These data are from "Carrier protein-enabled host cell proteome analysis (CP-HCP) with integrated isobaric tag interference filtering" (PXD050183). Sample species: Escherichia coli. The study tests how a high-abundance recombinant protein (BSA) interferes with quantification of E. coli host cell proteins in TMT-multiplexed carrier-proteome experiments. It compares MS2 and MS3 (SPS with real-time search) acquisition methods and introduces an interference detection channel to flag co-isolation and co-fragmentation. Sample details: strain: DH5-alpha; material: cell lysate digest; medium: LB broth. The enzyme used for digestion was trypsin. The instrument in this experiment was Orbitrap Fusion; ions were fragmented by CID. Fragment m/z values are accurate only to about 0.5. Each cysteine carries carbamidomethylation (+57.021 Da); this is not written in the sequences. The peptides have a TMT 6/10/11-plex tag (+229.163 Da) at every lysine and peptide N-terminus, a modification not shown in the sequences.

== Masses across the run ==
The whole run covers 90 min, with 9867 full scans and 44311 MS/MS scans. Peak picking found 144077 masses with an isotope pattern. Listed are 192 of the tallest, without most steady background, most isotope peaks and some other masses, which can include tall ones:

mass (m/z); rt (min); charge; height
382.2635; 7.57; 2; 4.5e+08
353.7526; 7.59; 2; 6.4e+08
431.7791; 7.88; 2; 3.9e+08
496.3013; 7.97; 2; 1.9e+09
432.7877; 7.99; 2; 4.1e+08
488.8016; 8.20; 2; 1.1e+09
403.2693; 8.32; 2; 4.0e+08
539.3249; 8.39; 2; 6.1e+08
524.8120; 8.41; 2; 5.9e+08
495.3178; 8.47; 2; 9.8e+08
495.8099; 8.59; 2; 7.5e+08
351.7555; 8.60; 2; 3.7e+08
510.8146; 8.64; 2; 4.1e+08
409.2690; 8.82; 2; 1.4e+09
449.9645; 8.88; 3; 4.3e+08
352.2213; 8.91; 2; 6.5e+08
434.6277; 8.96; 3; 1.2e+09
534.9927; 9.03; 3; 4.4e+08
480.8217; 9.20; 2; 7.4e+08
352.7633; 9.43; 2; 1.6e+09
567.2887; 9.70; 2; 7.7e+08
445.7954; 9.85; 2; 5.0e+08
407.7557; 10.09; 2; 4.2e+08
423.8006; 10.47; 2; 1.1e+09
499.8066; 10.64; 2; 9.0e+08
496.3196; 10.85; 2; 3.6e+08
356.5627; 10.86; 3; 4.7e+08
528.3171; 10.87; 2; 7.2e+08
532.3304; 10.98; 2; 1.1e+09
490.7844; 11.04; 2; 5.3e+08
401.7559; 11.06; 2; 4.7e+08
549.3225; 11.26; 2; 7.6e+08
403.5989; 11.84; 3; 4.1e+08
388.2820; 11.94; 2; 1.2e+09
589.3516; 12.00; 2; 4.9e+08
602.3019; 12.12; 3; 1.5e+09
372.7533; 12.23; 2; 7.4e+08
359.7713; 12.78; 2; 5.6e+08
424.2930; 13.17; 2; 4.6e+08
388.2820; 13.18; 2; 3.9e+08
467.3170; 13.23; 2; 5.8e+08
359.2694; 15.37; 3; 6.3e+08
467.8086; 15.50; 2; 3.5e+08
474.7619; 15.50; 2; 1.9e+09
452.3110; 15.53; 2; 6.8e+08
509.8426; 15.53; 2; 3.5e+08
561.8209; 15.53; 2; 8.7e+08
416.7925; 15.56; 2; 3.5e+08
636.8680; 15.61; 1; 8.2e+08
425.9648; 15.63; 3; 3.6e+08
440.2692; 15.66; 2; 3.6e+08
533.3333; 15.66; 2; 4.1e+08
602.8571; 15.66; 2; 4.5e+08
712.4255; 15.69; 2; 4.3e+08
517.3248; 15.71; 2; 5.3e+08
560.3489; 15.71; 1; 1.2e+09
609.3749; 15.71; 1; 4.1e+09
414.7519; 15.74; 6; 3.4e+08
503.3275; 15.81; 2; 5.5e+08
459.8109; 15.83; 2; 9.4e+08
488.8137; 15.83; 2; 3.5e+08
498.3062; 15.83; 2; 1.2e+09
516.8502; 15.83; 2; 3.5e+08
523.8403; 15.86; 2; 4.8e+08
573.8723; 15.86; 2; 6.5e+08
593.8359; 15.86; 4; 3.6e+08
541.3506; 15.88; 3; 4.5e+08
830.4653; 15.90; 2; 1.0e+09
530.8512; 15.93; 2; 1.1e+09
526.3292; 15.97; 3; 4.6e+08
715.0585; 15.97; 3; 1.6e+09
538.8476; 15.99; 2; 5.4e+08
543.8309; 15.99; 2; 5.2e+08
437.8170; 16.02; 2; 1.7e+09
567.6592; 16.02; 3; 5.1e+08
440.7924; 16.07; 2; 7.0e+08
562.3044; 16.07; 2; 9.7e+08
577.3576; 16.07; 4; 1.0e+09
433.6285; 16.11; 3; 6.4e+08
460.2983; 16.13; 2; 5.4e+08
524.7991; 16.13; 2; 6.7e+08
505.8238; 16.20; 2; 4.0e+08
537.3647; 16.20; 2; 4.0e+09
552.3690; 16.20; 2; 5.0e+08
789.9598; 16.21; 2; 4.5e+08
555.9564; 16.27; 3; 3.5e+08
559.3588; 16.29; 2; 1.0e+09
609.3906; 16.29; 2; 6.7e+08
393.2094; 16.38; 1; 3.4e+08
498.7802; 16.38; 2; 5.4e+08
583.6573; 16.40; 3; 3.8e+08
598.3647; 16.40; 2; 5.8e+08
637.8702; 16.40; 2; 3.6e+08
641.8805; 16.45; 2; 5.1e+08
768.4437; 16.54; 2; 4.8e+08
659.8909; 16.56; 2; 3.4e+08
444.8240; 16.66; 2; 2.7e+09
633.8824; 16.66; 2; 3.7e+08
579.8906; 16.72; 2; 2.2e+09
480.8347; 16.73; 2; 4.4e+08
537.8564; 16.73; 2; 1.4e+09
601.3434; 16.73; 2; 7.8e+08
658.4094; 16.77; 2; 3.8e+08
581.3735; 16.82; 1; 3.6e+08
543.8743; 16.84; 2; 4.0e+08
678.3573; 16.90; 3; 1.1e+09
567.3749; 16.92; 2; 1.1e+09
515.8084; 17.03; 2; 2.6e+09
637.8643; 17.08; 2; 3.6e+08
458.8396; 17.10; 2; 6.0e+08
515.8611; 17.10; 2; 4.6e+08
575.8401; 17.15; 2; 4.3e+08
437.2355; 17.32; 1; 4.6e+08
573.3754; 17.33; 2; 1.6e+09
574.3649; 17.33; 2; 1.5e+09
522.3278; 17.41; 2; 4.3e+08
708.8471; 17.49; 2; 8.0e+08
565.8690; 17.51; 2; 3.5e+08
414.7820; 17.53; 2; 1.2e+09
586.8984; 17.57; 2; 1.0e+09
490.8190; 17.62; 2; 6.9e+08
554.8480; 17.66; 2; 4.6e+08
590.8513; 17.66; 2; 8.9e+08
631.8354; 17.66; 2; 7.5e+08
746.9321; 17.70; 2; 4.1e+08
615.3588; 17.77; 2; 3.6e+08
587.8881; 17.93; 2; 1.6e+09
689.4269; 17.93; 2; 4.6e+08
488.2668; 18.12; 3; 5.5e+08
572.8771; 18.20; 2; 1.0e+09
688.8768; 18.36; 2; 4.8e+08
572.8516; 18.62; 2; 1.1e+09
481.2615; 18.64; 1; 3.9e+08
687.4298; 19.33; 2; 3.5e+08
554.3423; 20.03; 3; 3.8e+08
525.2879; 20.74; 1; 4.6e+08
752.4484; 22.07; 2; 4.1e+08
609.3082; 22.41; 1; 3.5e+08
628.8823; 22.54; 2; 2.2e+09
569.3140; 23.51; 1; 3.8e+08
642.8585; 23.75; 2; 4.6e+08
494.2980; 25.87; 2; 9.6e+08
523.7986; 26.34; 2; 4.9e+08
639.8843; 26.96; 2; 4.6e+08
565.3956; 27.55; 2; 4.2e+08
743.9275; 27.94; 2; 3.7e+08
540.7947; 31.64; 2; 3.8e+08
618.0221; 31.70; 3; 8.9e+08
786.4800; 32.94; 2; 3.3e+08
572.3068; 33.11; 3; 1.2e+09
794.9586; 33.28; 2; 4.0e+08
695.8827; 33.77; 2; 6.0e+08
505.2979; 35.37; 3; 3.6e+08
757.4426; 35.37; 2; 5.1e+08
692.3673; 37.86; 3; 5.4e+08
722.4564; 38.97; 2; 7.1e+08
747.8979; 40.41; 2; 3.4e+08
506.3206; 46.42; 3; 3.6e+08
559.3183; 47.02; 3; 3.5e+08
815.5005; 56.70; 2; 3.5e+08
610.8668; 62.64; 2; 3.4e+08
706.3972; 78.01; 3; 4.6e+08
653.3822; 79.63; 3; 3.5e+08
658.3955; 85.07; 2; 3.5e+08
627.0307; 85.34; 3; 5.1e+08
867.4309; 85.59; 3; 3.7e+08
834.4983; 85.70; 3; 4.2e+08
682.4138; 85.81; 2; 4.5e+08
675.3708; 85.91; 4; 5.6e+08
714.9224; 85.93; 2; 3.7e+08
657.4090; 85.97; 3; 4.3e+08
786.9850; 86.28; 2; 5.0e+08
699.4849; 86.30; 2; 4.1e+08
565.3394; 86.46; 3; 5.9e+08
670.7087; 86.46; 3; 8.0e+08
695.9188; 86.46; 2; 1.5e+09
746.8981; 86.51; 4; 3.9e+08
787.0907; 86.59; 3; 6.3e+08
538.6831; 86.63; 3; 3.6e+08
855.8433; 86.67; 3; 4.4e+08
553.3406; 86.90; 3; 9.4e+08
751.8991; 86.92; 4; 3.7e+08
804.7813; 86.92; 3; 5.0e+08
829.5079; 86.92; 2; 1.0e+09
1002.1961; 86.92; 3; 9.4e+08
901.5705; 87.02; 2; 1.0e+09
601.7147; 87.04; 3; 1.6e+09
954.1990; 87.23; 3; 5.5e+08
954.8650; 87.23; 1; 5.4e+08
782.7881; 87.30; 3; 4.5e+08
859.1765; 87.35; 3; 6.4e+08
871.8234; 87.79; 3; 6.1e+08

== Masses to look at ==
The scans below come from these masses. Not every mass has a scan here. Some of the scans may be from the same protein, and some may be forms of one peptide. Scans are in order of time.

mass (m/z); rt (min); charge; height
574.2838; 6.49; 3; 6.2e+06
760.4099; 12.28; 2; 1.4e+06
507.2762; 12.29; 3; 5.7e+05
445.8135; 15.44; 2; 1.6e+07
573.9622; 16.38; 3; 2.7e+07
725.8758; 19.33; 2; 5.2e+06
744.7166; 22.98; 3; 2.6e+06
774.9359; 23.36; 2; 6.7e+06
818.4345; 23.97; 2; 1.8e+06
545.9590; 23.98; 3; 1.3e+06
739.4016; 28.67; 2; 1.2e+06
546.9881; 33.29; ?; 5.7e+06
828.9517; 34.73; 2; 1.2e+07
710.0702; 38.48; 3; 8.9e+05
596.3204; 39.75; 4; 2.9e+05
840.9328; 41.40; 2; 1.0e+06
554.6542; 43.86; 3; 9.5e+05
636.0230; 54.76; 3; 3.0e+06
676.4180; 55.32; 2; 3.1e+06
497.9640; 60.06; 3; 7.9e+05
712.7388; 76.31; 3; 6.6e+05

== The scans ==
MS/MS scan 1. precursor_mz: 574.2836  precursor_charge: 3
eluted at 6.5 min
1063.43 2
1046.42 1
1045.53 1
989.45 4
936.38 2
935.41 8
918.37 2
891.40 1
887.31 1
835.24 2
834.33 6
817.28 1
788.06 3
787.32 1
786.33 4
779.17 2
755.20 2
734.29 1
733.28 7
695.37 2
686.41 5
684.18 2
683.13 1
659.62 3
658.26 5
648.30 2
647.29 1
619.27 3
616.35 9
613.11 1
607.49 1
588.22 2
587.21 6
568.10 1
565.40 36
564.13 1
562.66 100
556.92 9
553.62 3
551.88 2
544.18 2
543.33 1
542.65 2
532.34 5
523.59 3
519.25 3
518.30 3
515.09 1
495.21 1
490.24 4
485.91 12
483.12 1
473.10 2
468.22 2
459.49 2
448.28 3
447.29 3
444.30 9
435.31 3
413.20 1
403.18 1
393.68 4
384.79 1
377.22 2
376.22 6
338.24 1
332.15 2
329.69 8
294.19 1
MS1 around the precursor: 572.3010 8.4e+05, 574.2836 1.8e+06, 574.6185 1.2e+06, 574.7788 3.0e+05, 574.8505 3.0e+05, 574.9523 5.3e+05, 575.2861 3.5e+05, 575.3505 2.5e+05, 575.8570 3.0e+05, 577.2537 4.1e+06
ID: not identified

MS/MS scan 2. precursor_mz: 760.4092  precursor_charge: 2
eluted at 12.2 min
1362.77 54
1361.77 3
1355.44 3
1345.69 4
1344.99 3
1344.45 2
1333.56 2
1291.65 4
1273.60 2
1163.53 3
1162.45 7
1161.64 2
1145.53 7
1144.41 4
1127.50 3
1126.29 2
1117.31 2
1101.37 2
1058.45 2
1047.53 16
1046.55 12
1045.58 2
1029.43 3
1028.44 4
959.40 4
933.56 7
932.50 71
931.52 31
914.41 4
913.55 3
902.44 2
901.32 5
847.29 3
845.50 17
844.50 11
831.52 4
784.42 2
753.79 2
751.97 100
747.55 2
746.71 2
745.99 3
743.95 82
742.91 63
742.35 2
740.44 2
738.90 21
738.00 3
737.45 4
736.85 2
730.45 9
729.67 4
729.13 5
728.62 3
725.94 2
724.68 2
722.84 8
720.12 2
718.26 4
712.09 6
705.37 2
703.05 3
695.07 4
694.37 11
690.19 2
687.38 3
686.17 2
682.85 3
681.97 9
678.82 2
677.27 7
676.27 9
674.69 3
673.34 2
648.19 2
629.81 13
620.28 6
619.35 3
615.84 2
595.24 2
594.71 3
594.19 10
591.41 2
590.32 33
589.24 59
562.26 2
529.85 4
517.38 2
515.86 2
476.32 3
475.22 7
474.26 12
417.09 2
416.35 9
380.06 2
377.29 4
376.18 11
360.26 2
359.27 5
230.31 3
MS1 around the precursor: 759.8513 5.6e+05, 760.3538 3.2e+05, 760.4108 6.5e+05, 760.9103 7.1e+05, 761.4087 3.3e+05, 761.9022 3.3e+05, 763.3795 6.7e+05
ID: EDDSPQGSVK (confidence 99%)
From: Glucans biosynthesis glucosyltransferase H (mdoH, P62518)
Peak labels: 589.24: b3; 931.52: y7; 474.26: b2; 1046.55: y8; 844.50: y6; 376.18: y1; 730.45: y5-NH3; 676.27: b4; 901.32: b6; 914.41: y7-NH3; 1144.41: b9; 1127.50: b9-NH3; 619.35: y4; 913.55: y7-H2O; 1161.64: y9; 902.44: b6 iso1; 648.19: a4

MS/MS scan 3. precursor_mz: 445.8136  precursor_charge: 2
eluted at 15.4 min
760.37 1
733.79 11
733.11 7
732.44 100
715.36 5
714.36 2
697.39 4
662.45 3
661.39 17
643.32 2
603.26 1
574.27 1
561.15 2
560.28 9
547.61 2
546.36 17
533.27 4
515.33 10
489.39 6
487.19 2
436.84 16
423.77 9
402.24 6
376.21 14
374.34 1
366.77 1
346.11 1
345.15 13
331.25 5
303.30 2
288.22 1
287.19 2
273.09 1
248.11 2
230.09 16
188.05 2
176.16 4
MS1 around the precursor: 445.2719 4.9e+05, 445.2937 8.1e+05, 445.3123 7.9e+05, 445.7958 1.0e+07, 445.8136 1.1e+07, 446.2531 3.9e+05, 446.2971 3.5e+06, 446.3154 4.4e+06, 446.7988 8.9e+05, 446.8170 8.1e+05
ID: no reliable match

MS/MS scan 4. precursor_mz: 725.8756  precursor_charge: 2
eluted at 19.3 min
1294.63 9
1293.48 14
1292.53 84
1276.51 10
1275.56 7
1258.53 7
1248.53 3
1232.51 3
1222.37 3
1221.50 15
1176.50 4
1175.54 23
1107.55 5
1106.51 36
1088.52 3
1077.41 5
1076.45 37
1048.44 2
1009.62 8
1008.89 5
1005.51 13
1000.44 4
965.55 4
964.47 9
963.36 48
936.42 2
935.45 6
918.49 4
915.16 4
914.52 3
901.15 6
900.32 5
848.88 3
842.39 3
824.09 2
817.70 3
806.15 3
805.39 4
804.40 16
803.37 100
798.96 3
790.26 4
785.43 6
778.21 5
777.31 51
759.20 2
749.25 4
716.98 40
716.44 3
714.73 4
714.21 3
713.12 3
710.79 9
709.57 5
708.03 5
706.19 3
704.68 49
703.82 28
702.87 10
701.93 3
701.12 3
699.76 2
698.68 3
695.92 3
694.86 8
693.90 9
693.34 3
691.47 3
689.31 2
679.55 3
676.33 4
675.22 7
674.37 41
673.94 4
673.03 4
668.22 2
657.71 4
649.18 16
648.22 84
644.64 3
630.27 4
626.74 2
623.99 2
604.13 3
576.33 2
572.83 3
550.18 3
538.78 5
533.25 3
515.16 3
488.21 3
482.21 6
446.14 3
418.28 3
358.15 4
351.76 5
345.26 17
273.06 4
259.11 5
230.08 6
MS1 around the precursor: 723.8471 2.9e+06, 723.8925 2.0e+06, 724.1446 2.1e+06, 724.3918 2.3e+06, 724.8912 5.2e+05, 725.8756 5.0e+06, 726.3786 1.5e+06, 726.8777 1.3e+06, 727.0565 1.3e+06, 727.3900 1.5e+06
ID: DTSDEWIVTR (confidence 99%)
From: Beta-ketoacyl-[acyl-carrier-protein] synthase III (fabH, P0A6R2)
Peak labels: 803.37: y6; 648.22: b4; 777.31: b5; 963.36: b6; 674.37: y5; 716.98: parent-H2O^2+; 1076.45: b7; 1106.51: y9; 1175.54: b8; 345.26: b1; 804.40: y6 iso1; 649.18: b4 iso1; 1005.51: y8; 1276.51: b9; 964.47: b6 iso1; 675.22: y5 iso1; 1258.53: b9-H2O; 785.43: y6-H2O; 1107.55: y9 iso1; 259.11: y2-NH3; 778.21: b5 iso1; 1077.41: b7 iso1; 918.49: y7; 358.15: y3-NH3; 630.27: b4-H2O; 1176.50: b8 iso1; 446.14: b2; 418.28: a2; 1088.52: y9-H2O; 533.25: b3; 515.16: b3-H2O; 488.21: y4; 1048.44: a7; 759.20: b5-H2O

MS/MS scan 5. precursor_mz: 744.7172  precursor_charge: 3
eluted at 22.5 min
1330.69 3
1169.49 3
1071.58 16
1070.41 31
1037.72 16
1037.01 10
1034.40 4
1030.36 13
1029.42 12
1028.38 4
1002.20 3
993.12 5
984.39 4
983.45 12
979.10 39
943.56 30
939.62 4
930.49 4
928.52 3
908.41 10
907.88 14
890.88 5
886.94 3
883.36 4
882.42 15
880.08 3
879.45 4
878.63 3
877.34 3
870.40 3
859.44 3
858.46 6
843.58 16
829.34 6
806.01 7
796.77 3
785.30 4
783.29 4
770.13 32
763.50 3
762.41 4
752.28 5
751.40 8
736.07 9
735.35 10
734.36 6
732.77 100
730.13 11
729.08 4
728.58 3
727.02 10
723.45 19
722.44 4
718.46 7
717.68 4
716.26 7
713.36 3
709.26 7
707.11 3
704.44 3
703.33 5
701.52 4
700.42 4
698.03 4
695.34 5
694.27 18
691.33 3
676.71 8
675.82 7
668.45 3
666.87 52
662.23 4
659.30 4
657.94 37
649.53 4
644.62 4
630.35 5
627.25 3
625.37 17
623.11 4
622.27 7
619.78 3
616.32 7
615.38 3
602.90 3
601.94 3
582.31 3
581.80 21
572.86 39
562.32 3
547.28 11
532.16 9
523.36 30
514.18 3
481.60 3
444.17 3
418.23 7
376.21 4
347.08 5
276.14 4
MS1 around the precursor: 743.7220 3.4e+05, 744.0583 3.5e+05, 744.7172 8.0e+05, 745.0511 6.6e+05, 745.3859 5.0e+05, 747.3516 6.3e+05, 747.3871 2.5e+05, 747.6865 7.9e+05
ID: HIAAPNETVSTMGFEAATR (confidence 99%)
From: Beta-ketoacyl-[acyl-carrier-protein] synthase III (fabH, P0A6R2)
Peak labels: 666.87: b11-H2O^2+; 572.86: b9-H2O^2+; 979.10: b17^2+; 770.13: b13^2+; 1070.41: y10; 523.36: a3; 943.56: b16^2+; 581.80: b9^2+; 694.27: y6; 625.37: b10^2+; 843.58: b14^2+; 1071.58: y10 iso1; 882.42: y8; 907.88: b15^2+; 983.45: y9; 1029.42: b18^2+; 547.28: y5; 532.16: b8^2+; 751.40: y7; 806.01: y15^2+; 418.23: y4; 675.82: b11^2+; 734.36: y7-NH3; 695.34: y6 iso1; 276.14: y2; 700.42: y13^2+; 984.39: y9 iso1; 883.36: y8 iso1; 1169.49: y11

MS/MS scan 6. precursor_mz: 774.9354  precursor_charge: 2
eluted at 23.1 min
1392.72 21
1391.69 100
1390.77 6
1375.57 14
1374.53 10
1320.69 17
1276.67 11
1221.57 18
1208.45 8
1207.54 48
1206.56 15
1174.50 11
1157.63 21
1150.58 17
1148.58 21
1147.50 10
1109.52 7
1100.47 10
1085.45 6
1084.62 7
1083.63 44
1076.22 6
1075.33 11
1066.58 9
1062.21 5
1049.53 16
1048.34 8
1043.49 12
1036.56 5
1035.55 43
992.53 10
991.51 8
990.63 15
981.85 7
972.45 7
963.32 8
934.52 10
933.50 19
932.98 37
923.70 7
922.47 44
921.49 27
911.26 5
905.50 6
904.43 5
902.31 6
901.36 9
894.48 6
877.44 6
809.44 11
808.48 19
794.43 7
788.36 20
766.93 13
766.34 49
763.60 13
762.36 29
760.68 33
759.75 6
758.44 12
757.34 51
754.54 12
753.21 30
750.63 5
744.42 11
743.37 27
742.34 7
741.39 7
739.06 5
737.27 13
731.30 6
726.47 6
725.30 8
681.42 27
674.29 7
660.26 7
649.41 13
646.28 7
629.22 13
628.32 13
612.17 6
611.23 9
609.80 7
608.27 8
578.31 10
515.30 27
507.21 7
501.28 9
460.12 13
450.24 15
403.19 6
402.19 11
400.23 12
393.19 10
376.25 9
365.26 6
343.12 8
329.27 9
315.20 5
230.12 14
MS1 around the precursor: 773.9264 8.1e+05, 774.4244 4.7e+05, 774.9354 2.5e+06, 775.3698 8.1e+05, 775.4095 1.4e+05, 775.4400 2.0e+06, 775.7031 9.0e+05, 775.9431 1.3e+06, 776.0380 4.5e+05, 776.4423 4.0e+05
ID: IGTGSYLPEQVR (confidence 90%)
From: Beta-ketoacyl-[acyl-carrier-protein] synthase III (fabH, P0A6R2)
Peak labels: 766.34: parent-H2O^2+; 921.49: b7; 808.48: b6; 1206.56: y11; 628.32: y5; 400.23: b2; 402.19: y3; 809.44: b6 iso1; 1147.50: b9; 611.23: y5-NH3; 501.28: b3; 343.12: b1; 741.39: y6; 315.20: a1; 904.43: y7

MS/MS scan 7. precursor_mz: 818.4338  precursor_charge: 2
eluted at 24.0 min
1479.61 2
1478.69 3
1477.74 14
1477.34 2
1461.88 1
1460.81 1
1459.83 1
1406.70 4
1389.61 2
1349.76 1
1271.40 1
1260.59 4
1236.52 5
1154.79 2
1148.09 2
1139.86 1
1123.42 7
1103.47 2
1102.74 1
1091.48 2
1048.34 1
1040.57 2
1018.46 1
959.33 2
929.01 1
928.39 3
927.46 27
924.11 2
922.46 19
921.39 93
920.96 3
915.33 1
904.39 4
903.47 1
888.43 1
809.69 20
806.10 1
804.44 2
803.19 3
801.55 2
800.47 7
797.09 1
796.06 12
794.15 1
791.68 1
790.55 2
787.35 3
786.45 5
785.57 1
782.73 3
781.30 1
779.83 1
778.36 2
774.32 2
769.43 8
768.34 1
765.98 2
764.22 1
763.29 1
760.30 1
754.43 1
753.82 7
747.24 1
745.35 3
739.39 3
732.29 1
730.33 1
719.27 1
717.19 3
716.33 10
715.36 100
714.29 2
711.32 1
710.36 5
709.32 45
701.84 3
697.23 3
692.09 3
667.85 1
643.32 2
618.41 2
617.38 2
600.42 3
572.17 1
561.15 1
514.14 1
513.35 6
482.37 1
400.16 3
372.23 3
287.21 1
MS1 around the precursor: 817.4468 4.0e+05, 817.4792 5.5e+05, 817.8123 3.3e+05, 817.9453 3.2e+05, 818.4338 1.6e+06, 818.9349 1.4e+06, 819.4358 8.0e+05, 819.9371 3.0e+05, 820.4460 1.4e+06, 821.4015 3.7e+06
ID: GLISDPDLNGSYR (confidence 99%)
From: Phospho-2-dehydro-3-deoxyheptonate aldolase, Trp-sensitive (aroH, Q8X5W4)
Peak labels: 715.36: b5; 921.39: y8; 709.32: y6; 927.46: b7; 809.69: parent-H2O^2+; 922.46: y8 iso1; 716.33: b5 iso1; 1123.42: y10; 513.35: b3; 1236.52: y11; 710.36: y6 iso1; 904.39: y8-NH3; 600.42: b4; 400.16: b2; 697.23: b5-H2O; 928.39: b7 iso1; 372.23: a2

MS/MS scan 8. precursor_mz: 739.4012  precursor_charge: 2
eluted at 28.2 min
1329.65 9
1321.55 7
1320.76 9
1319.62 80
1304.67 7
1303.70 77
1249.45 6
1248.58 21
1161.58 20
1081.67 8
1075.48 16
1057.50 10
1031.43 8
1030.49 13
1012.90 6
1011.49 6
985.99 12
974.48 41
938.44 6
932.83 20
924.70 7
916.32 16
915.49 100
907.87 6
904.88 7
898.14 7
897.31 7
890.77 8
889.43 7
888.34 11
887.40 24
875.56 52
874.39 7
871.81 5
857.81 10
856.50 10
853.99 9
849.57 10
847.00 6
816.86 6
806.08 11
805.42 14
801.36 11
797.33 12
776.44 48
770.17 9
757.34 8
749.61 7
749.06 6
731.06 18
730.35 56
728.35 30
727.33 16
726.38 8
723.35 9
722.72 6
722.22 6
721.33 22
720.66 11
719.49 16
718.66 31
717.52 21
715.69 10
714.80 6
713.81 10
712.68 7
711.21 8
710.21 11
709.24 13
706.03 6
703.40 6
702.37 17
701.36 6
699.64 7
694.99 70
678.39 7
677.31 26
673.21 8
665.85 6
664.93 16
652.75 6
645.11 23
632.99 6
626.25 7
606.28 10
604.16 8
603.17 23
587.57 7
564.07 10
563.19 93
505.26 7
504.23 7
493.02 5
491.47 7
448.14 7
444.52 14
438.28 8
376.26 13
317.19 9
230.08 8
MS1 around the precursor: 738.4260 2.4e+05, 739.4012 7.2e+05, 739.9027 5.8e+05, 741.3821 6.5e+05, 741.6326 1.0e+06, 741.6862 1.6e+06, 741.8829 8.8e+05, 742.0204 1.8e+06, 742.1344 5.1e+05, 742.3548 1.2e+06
ID: SMDNVVVTLDR (confidence 99%)
From: Beta-ketoacyl-[acyl-carrier-protein] synthase III (fabH, P0A6R2)
Peak labels: 915.49: y8; 563.19: b3; 1303.70: b10; 730.35: parent-H2O^2+; 875.56: b6; 776.44: b5; 974.48: b7; 677.31: b4; 1161.58: y10; 702.37: y6; 916.32: y8 iso1; 1075.48: b8; 1030.49: y9; 801.36: y7; 564.07: b3 iso1; 1057.50: b8-H2O; 317.19: b1; 1031.43: y9 iso1; 678.39: b4 iso1; 448.14: b2; 1304.67: b10 iso1; 504.23: y4; 703.40: y6 iso1

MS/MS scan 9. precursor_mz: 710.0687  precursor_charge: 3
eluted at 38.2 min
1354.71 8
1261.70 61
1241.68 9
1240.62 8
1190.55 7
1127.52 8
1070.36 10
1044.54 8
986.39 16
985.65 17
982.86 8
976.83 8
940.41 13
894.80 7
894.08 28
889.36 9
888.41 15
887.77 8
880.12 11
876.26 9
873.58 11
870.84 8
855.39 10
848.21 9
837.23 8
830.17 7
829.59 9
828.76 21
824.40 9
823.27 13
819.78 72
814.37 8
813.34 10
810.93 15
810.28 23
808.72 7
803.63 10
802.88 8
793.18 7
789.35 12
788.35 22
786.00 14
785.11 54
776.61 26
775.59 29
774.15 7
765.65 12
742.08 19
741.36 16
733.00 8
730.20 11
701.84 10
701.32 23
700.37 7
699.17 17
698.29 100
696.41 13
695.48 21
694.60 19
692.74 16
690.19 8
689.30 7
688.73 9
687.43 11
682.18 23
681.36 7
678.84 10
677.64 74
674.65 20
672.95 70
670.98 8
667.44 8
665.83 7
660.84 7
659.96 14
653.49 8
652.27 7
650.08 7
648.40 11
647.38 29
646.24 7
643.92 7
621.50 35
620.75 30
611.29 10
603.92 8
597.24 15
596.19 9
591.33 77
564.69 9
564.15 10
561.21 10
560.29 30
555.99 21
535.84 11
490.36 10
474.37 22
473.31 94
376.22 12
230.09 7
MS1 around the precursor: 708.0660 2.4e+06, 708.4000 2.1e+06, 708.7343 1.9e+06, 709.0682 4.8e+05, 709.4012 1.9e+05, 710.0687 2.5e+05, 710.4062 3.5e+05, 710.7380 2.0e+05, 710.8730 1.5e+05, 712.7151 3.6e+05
ID: LMEANPNAGIIQSSPK (confidence 99%)
From: Glucans biosynthesis glucosyltransferase H (mdoH, P62518)
Peak labels: 473.31: y2; 677.64: b11^2+; 785.11: b13^2+; 620.75: b10^2+; 560.29: y3; 775.59: y5; 647.38: y4; 788.35: b5; 828.76: b14^2+; 741.36: b12^2+; 888.41: y6; 789.35: b5 iso1; 376.22: y1; 535.84: b8^2+; 648.40: y4 iso1; 561.21: y3 iso1; 1070.36: b8; 889.36: y6 iso1; 670.98: y11^2+; 1240.62: b10; 1127.52: b9

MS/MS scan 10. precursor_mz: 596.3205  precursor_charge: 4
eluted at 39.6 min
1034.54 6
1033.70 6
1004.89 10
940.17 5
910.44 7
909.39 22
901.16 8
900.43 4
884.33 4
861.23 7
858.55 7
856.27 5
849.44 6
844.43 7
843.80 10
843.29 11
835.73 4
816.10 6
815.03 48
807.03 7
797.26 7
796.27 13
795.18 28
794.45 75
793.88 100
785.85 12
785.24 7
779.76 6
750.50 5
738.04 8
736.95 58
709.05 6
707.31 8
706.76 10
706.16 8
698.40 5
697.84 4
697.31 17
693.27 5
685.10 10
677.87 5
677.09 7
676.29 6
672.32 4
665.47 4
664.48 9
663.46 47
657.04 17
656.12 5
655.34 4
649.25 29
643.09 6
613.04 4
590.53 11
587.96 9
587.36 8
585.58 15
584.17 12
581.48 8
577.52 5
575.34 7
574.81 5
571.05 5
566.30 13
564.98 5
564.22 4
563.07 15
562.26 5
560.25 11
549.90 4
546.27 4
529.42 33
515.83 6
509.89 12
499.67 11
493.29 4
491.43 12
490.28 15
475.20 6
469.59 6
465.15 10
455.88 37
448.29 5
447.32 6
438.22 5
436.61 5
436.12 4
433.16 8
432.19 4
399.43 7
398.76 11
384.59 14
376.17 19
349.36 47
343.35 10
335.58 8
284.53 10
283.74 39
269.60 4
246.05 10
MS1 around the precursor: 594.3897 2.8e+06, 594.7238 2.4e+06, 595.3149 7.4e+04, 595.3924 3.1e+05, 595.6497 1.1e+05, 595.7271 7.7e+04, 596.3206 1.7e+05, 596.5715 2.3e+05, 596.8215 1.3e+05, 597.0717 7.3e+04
ID: HAQMVNFEALRPLAAEEAR (confidence 99%)
From: USG-1 protein (usg, P08390)
Peak labels: 793.88: y14^2+; 736.95: y13^2+ or b18^3+; 663.46: y12^2+; 349.36: b4^2+; 283.74: b3^2+; 455.88: b6^2+; 529.42: b7^2+; 649.25: y17^3+; 909.39: y16^2+; 376.17: y10^3+; 697.31: b4; 566.30: b3; 509.89: b11^3+; 843.29: y15^2+; 398.76: b5^2+; 1004.89: b16^2+; 246.05: y2; 575.34: y5; 856.27: y8; 438.22: b2

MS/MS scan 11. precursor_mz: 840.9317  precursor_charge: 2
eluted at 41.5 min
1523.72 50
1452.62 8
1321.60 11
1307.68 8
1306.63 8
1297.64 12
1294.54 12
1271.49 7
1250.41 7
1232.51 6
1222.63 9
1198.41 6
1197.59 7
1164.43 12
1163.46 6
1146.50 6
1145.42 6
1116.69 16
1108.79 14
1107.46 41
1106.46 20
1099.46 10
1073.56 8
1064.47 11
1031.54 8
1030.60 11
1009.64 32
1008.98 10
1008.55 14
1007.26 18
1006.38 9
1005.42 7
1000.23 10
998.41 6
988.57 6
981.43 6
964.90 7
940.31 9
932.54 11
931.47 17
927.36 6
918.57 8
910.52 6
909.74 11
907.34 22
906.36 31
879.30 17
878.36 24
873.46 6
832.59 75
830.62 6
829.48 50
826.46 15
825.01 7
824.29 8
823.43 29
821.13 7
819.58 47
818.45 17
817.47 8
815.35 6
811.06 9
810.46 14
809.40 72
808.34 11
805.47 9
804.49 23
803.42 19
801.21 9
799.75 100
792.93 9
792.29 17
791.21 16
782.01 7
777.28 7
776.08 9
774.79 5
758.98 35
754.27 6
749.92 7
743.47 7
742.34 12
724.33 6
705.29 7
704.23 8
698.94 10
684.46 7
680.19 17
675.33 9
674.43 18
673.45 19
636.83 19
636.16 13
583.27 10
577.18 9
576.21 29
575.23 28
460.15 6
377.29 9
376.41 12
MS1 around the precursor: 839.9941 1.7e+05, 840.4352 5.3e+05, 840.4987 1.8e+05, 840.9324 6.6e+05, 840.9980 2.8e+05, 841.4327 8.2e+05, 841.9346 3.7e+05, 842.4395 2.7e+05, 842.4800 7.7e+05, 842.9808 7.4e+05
Relative to scan 4, this peptide measures about 230.11 Da heavier. Shared peaks include that scan's y6, y8 and y9. Moved by the same mass: that scan's b1 to 575.23 (b3 here), b4 to 878.36 (b6 here), b5 to 1007.26 (b7 here), b7 to 1306.63 (b9 here).
ID: MVDTSDEWIVTR (confidence 90%)
From: Beta-ketoacyl-[acyl-carrier-protein] synthase III (fabH, P0A6R2)
Peak labels: 575.23: b3; 878.36: b6; 1106.46: y9; 803.42: y6; 1007.26: b7; 879.30: b6 iso1; 1307.68: b9 iso1; 1306.63: b9; 1005.42: y8; 460.15: b2

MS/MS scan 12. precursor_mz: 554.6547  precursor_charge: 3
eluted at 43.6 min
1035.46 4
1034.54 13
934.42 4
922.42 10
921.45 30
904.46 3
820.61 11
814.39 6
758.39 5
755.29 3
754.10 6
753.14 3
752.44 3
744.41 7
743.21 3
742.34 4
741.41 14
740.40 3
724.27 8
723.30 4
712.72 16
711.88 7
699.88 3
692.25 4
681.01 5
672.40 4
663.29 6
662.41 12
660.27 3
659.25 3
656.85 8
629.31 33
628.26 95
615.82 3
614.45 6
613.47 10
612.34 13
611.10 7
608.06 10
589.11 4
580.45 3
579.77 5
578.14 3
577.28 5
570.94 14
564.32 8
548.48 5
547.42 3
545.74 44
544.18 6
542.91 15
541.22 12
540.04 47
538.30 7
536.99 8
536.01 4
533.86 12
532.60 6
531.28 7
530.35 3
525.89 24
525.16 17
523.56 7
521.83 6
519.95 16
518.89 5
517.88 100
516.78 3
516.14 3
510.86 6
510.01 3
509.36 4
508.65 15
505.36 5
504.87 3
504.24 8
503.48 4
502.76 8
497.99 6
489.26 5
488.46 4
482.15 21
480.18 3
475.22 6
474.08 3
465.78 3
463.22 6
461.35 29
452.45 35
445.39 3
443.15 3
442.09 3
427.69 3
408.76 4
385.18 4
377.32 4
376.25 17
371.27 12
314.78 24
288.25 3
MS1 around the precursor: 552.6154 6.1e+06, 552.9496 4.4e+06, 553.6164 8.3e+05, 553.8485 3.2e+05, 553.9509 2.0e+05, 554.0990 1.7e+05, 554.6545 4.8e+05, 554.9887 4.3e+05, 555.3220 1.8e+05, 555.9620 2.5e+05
Compared with scan 6, this peptide measures about 113.09 Da heavier. Recurring here: scan 6's y5, y6 and y7. Shifted by that mass: that scan's b6 to 921.45 (b7 here), b7 to 1034.54 (b8 here).
ID: IIGTGSYLPEQVR (confidence 98%)
From: Beta-ketoacyl-[acyl-carrier-protein] synthase III (fabH, P0A6R2)
Peak labels: 517.88: b8^2+; 628.26: y5; 452.45: b7-H2O^2+ or y7^2+; 629.31: y5 iso1; 921.45: b7; 461.35: b7^2+; 314.78: y5^2+; 525.16: y9^2+; 741.41: y6; 1034.54: b8; 371.27: y6^2+; 922.42: b7 iso1; 531.28: y4; 758.39: b6; 742.34: y6 iso1; 1035.46: b8 iso1; 904.46: y7

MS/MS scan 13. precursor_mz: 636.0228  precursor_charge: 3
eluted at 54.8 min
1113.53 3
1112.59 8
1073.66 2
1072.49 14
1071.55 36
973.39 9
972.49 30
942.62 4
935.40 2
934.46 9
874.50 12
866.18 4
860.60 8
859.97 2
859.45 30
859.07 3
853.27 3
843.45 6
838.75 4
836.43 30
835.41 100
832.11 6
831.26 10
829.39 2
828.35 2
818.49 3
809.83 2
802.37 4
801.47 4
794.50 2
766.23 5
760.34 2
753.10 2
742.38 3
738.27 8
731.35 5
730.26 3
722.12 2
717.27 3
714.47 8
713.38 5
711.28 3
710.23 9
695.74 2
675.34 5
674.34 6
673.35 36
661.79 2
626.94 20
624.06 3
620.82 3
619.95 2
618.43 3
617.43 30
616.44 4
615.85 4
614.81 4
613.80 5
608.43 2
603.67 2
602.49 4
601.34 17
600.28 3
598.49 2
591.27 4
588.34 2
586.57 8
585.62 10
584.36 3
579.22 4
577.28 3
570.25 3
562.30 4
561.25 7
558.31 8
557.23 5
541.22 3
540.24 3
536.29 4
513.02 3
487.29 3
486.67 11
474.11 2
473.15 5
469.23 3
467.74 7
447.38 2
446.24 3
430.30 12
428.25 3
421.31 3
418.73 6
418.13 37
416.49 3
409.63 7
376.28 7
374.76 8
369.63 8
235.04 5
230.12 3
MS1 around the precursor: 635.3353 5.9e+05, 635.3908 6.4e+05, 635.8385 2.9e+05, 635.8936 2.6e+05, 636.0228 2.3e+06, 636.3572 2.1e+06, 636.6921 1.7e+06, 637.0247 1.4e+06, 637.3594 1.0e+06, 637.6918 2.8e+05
ID: SQLDWLVPHQANLR (confidence 99%)
From: Beta-ketoacyl-[acyl-carrier-protein] synthase III (fabH, P0A6R2)
Peak labels: 835.41: y7; 418.13: y7^2+; 1071.55: b7; 673.35: b4; 617.43: y10^2+; 972.49: b6; 859.45: b5; 836.43: y7 iso1; 601.34: y5; 1072.49: b7 iso1; 430.30: b5^2+; 973.39: b6 iso1; 934.46: y8; 369.63: y6^2+; 558.31: b3; 738.27: y6; 467.74: y8^2+; 674.34: b4 iso1; 473.15: y4; 731.35: y12^2+; 602.49: y5 iso1; 428.25: b2-NH3; 474.11: y4 iso1; 935.40: y8 iso1

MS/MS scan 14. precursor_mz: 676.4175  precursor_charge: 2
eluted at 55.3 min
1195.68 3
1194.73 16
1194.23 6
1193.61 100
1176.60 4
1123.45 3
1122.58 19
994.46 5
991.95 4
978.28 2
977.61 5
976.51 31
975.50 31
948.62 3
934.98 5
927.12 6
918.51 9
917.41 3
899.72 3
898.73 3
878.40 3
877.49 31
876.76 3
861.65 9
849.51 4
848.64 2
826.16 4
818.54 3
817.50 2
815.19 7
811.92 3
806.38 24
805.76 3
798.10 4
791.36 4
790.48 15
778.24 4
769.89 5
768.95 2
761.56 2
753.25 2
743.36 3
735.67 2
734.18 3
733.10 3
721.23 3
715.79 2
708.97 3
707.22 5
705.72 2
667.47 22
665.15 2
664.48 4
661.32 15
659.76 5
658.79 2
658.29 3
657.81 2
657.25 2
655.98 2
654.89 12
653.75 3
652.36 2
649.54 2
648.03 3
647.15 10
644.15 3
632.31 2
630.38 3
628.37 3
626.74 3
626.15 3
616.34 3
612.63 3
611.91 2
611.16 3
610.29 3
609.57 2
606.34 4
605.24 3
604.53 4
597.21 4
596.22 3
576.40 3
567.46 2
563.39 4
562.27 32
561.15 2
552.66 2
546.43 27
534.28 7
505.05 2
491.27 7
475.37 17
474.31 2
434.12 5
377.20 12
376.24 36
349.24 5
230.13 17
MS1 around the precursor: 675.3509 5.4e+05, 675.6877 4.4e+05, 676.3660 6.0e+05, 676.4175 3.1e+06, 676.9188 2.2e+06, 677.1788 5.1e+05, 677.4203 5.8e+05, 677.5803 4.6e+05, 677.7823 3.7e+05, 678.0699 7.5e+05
ID: FGGALMAVK (confidence 99%)
From: USG-1 protein (usg, P08390)
Peak labels: 376.24: y1; 562.27: b4; 975.50: y8; 877.49: b7; 546.43: y3; 806.38: b6; 667.47: parent-H2O^2+; 475.37: y2; 790.48: y5; 377.20: b1; 918.51: y7; 861.65: y6; 491.27: b3; 349.24: a1; 563.39: b4 iso1; 791.36: y5 iso1; 878.40: b7 iso1

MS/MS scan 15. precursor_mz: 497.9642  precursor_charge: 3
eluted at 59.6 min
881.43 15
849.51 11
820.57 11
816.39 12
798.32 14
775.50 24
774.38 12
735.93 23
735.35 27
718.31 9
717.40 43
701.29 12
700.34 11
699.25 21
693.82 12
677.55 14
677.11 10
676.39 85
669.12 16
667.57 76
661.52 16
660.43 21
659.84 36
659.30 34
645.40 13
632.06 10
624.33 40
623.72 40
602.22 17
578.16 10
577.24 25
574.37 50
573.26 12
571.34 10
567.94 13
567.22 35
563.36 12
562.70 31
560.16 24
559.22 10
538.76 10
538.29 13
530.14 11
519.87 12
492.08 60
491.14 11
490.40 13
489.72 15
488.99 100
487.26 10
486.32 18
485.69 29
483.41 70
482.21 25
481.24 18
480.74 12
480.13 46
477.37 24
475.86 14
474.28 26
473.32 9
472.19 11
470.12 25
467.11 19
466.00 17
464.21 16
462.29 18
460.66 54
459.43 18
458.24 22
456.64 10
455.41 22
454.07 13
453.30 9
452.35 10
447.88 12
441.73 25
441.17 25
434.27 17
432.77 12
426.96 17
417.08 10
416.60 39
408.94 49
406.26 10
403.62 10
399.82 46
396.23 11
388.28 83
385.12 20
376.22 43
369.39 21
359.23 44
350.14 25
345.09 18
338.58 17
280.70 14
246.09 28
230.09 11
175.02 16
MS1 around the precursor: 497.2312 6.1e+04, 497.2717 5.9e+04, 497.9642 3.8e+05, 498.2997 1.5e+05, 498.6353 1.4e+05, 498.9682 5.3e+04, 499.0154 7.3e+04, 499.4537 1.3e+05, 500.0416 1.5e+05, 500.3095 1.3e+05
ID: YALVVGSDVLAR (confidence 99%)
From: Beta-ketoacyl-[acyl-carrier-protein] synthase III (fabH, P0A6R2)
Peak labels: 676.39: b4; 492.08: parent-H2O^3+; 460.66: b7^2+; 408.94: y8^2+; 359.23: y3; 717.40: y7; 623.72: b10^2+; 416.60: b6^2+; 659.84: b11^2+; 567.22: b9^2+; 246.09: y2; 577.24: b3; 775.50: b5; 458.24: y4 or y9^2+; 175.02: y1; 464.21: b2; 816.39: y8; 573.26: y5; 578.16: b3 iso1; 718.31: y7 iso1

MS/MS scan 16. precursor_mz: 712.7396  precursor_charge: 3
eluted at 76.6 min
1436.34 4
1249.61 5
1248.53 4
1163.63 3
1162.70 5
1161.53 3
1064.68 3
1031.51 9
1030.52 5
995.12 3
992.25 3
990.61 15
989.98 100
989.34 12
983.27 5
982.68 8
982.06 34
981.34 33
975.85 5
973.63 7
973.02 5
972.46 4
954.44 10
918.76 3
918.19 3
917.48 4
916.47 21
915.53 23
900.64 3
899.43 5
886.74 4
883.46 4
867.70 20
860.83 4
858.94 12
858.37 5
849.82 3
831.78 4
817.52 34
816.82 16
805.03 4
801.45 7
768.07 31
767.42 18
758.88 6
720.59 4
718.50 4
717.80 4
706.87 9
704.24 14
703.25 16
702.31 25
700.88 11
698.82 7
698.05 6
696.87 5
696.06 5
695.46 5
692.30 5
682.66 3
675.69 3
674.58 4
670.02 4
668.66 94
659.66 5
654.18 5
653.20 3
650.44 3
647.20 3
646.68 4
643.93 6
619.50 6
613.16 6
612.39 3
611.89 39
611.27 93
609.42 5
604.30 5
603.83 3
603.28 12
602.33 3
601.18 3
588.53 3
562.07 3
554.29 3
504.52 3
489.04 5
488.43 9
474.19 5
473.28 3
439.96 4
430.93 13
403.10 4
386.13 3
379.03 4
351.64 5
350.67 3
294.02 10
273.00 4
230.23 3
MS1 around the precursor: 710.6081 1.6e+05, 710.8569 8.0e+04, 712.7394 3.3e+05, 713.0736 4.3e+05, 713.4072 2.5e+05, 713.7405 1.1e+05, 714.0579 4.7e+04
Against scan 8, the neutral mass is about 658.41 Da heavier. Shared peaks include that scan's y6, y7, y8, y9 and y10.
ID: KLGMSMDNVVVTLDR (confidence 99%)
From: Beta-ketoacyl-[acyl-carrier-protein] synthase III (fabH, P0A6R2)
Peak labels: 668.66: b8^2+; 611.27: b7^2+; 981.34: b14^2+; 702.31: y6; 915.53: y8; 867.70: b12^2+; 767.42: b10^2+; 816.82: b11^2+; 858.94: b12-NH3^2+ or b12-H2O^2+; 603.28: y5; 294.02: b1^2+; 706.87: parent-H2O^3+; 488.43: b5^2+; 801.45: y7; 1030.52: y9; 403.10: y3; 1248.53: y11; 1161.53: y10

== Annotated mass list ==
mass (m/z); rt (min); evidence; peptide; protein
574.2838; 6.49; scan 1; no label; -
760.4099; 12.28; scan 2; EDDSPQGSVK; mdoH
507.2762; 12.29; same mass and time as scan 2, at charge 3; EDDSPQGSVK; mdoH
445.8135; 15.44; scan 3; no label; -
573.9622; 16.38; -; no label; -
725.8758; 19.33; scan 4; DTSDEWIVTR; fabH
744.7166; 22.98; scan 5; HIAAPNETVSTMGFEAATR; fabH
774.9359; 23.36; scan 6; IGTGSYLPEQVR; fabH
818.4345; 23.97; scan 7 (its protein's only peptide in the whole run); GLISDPDLNGSYR; aroH (rests on one peptide)
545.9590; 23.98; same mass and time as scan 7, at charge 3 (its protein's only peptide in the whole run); GLISDPDLNGSYR; aroH (rests on one peptide)
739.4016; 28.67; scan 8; SMDNVVVTLDR; fabH
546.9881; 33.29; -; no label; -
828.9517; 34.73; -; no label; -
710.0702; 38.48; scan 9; LMEANPNAGIIQSSPK; mdoH
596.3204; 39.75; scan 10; HAQMVNFEALRPLAAEEAR; usg
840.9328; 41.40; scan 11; MVDTSDEWIVTR; fabH
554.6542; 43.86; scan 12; IIGTGSYLPEQVR; fabH
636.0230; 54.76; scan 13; SQLDWLVPHQANLR; fabH
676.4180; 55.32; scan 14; FGGALMAVK; usg
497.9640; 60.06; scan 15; YALVVGSDVLAR; fabH
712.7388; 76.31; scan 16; KLGMSMDNVVVTLDR; fabH

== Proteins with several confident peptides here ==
- Scans 2 and 9: 2 peptides of Glucans biosynthesis glucosyltransferase H (mdoH, P62518). These scans cover residues 43-52 and 362-377 of its 847 residues.
- Scans 4, 5, 6, 8, 11, 12, 13, 15 and 16: 9 peptides of Beta-ketoacyl-[acyl-carrier-protein] synthase III (fabH, P0A6R2). These scans cover residues 5-17, 25-36, 43-61, 133-144, 236-249 and 257-271 of its 317 residues.
- Scans 10 and 14: 2 peptides of USG-1 protein (usg, P08390). These scans cover residues 244-262 and 318-326 of its 337 residues.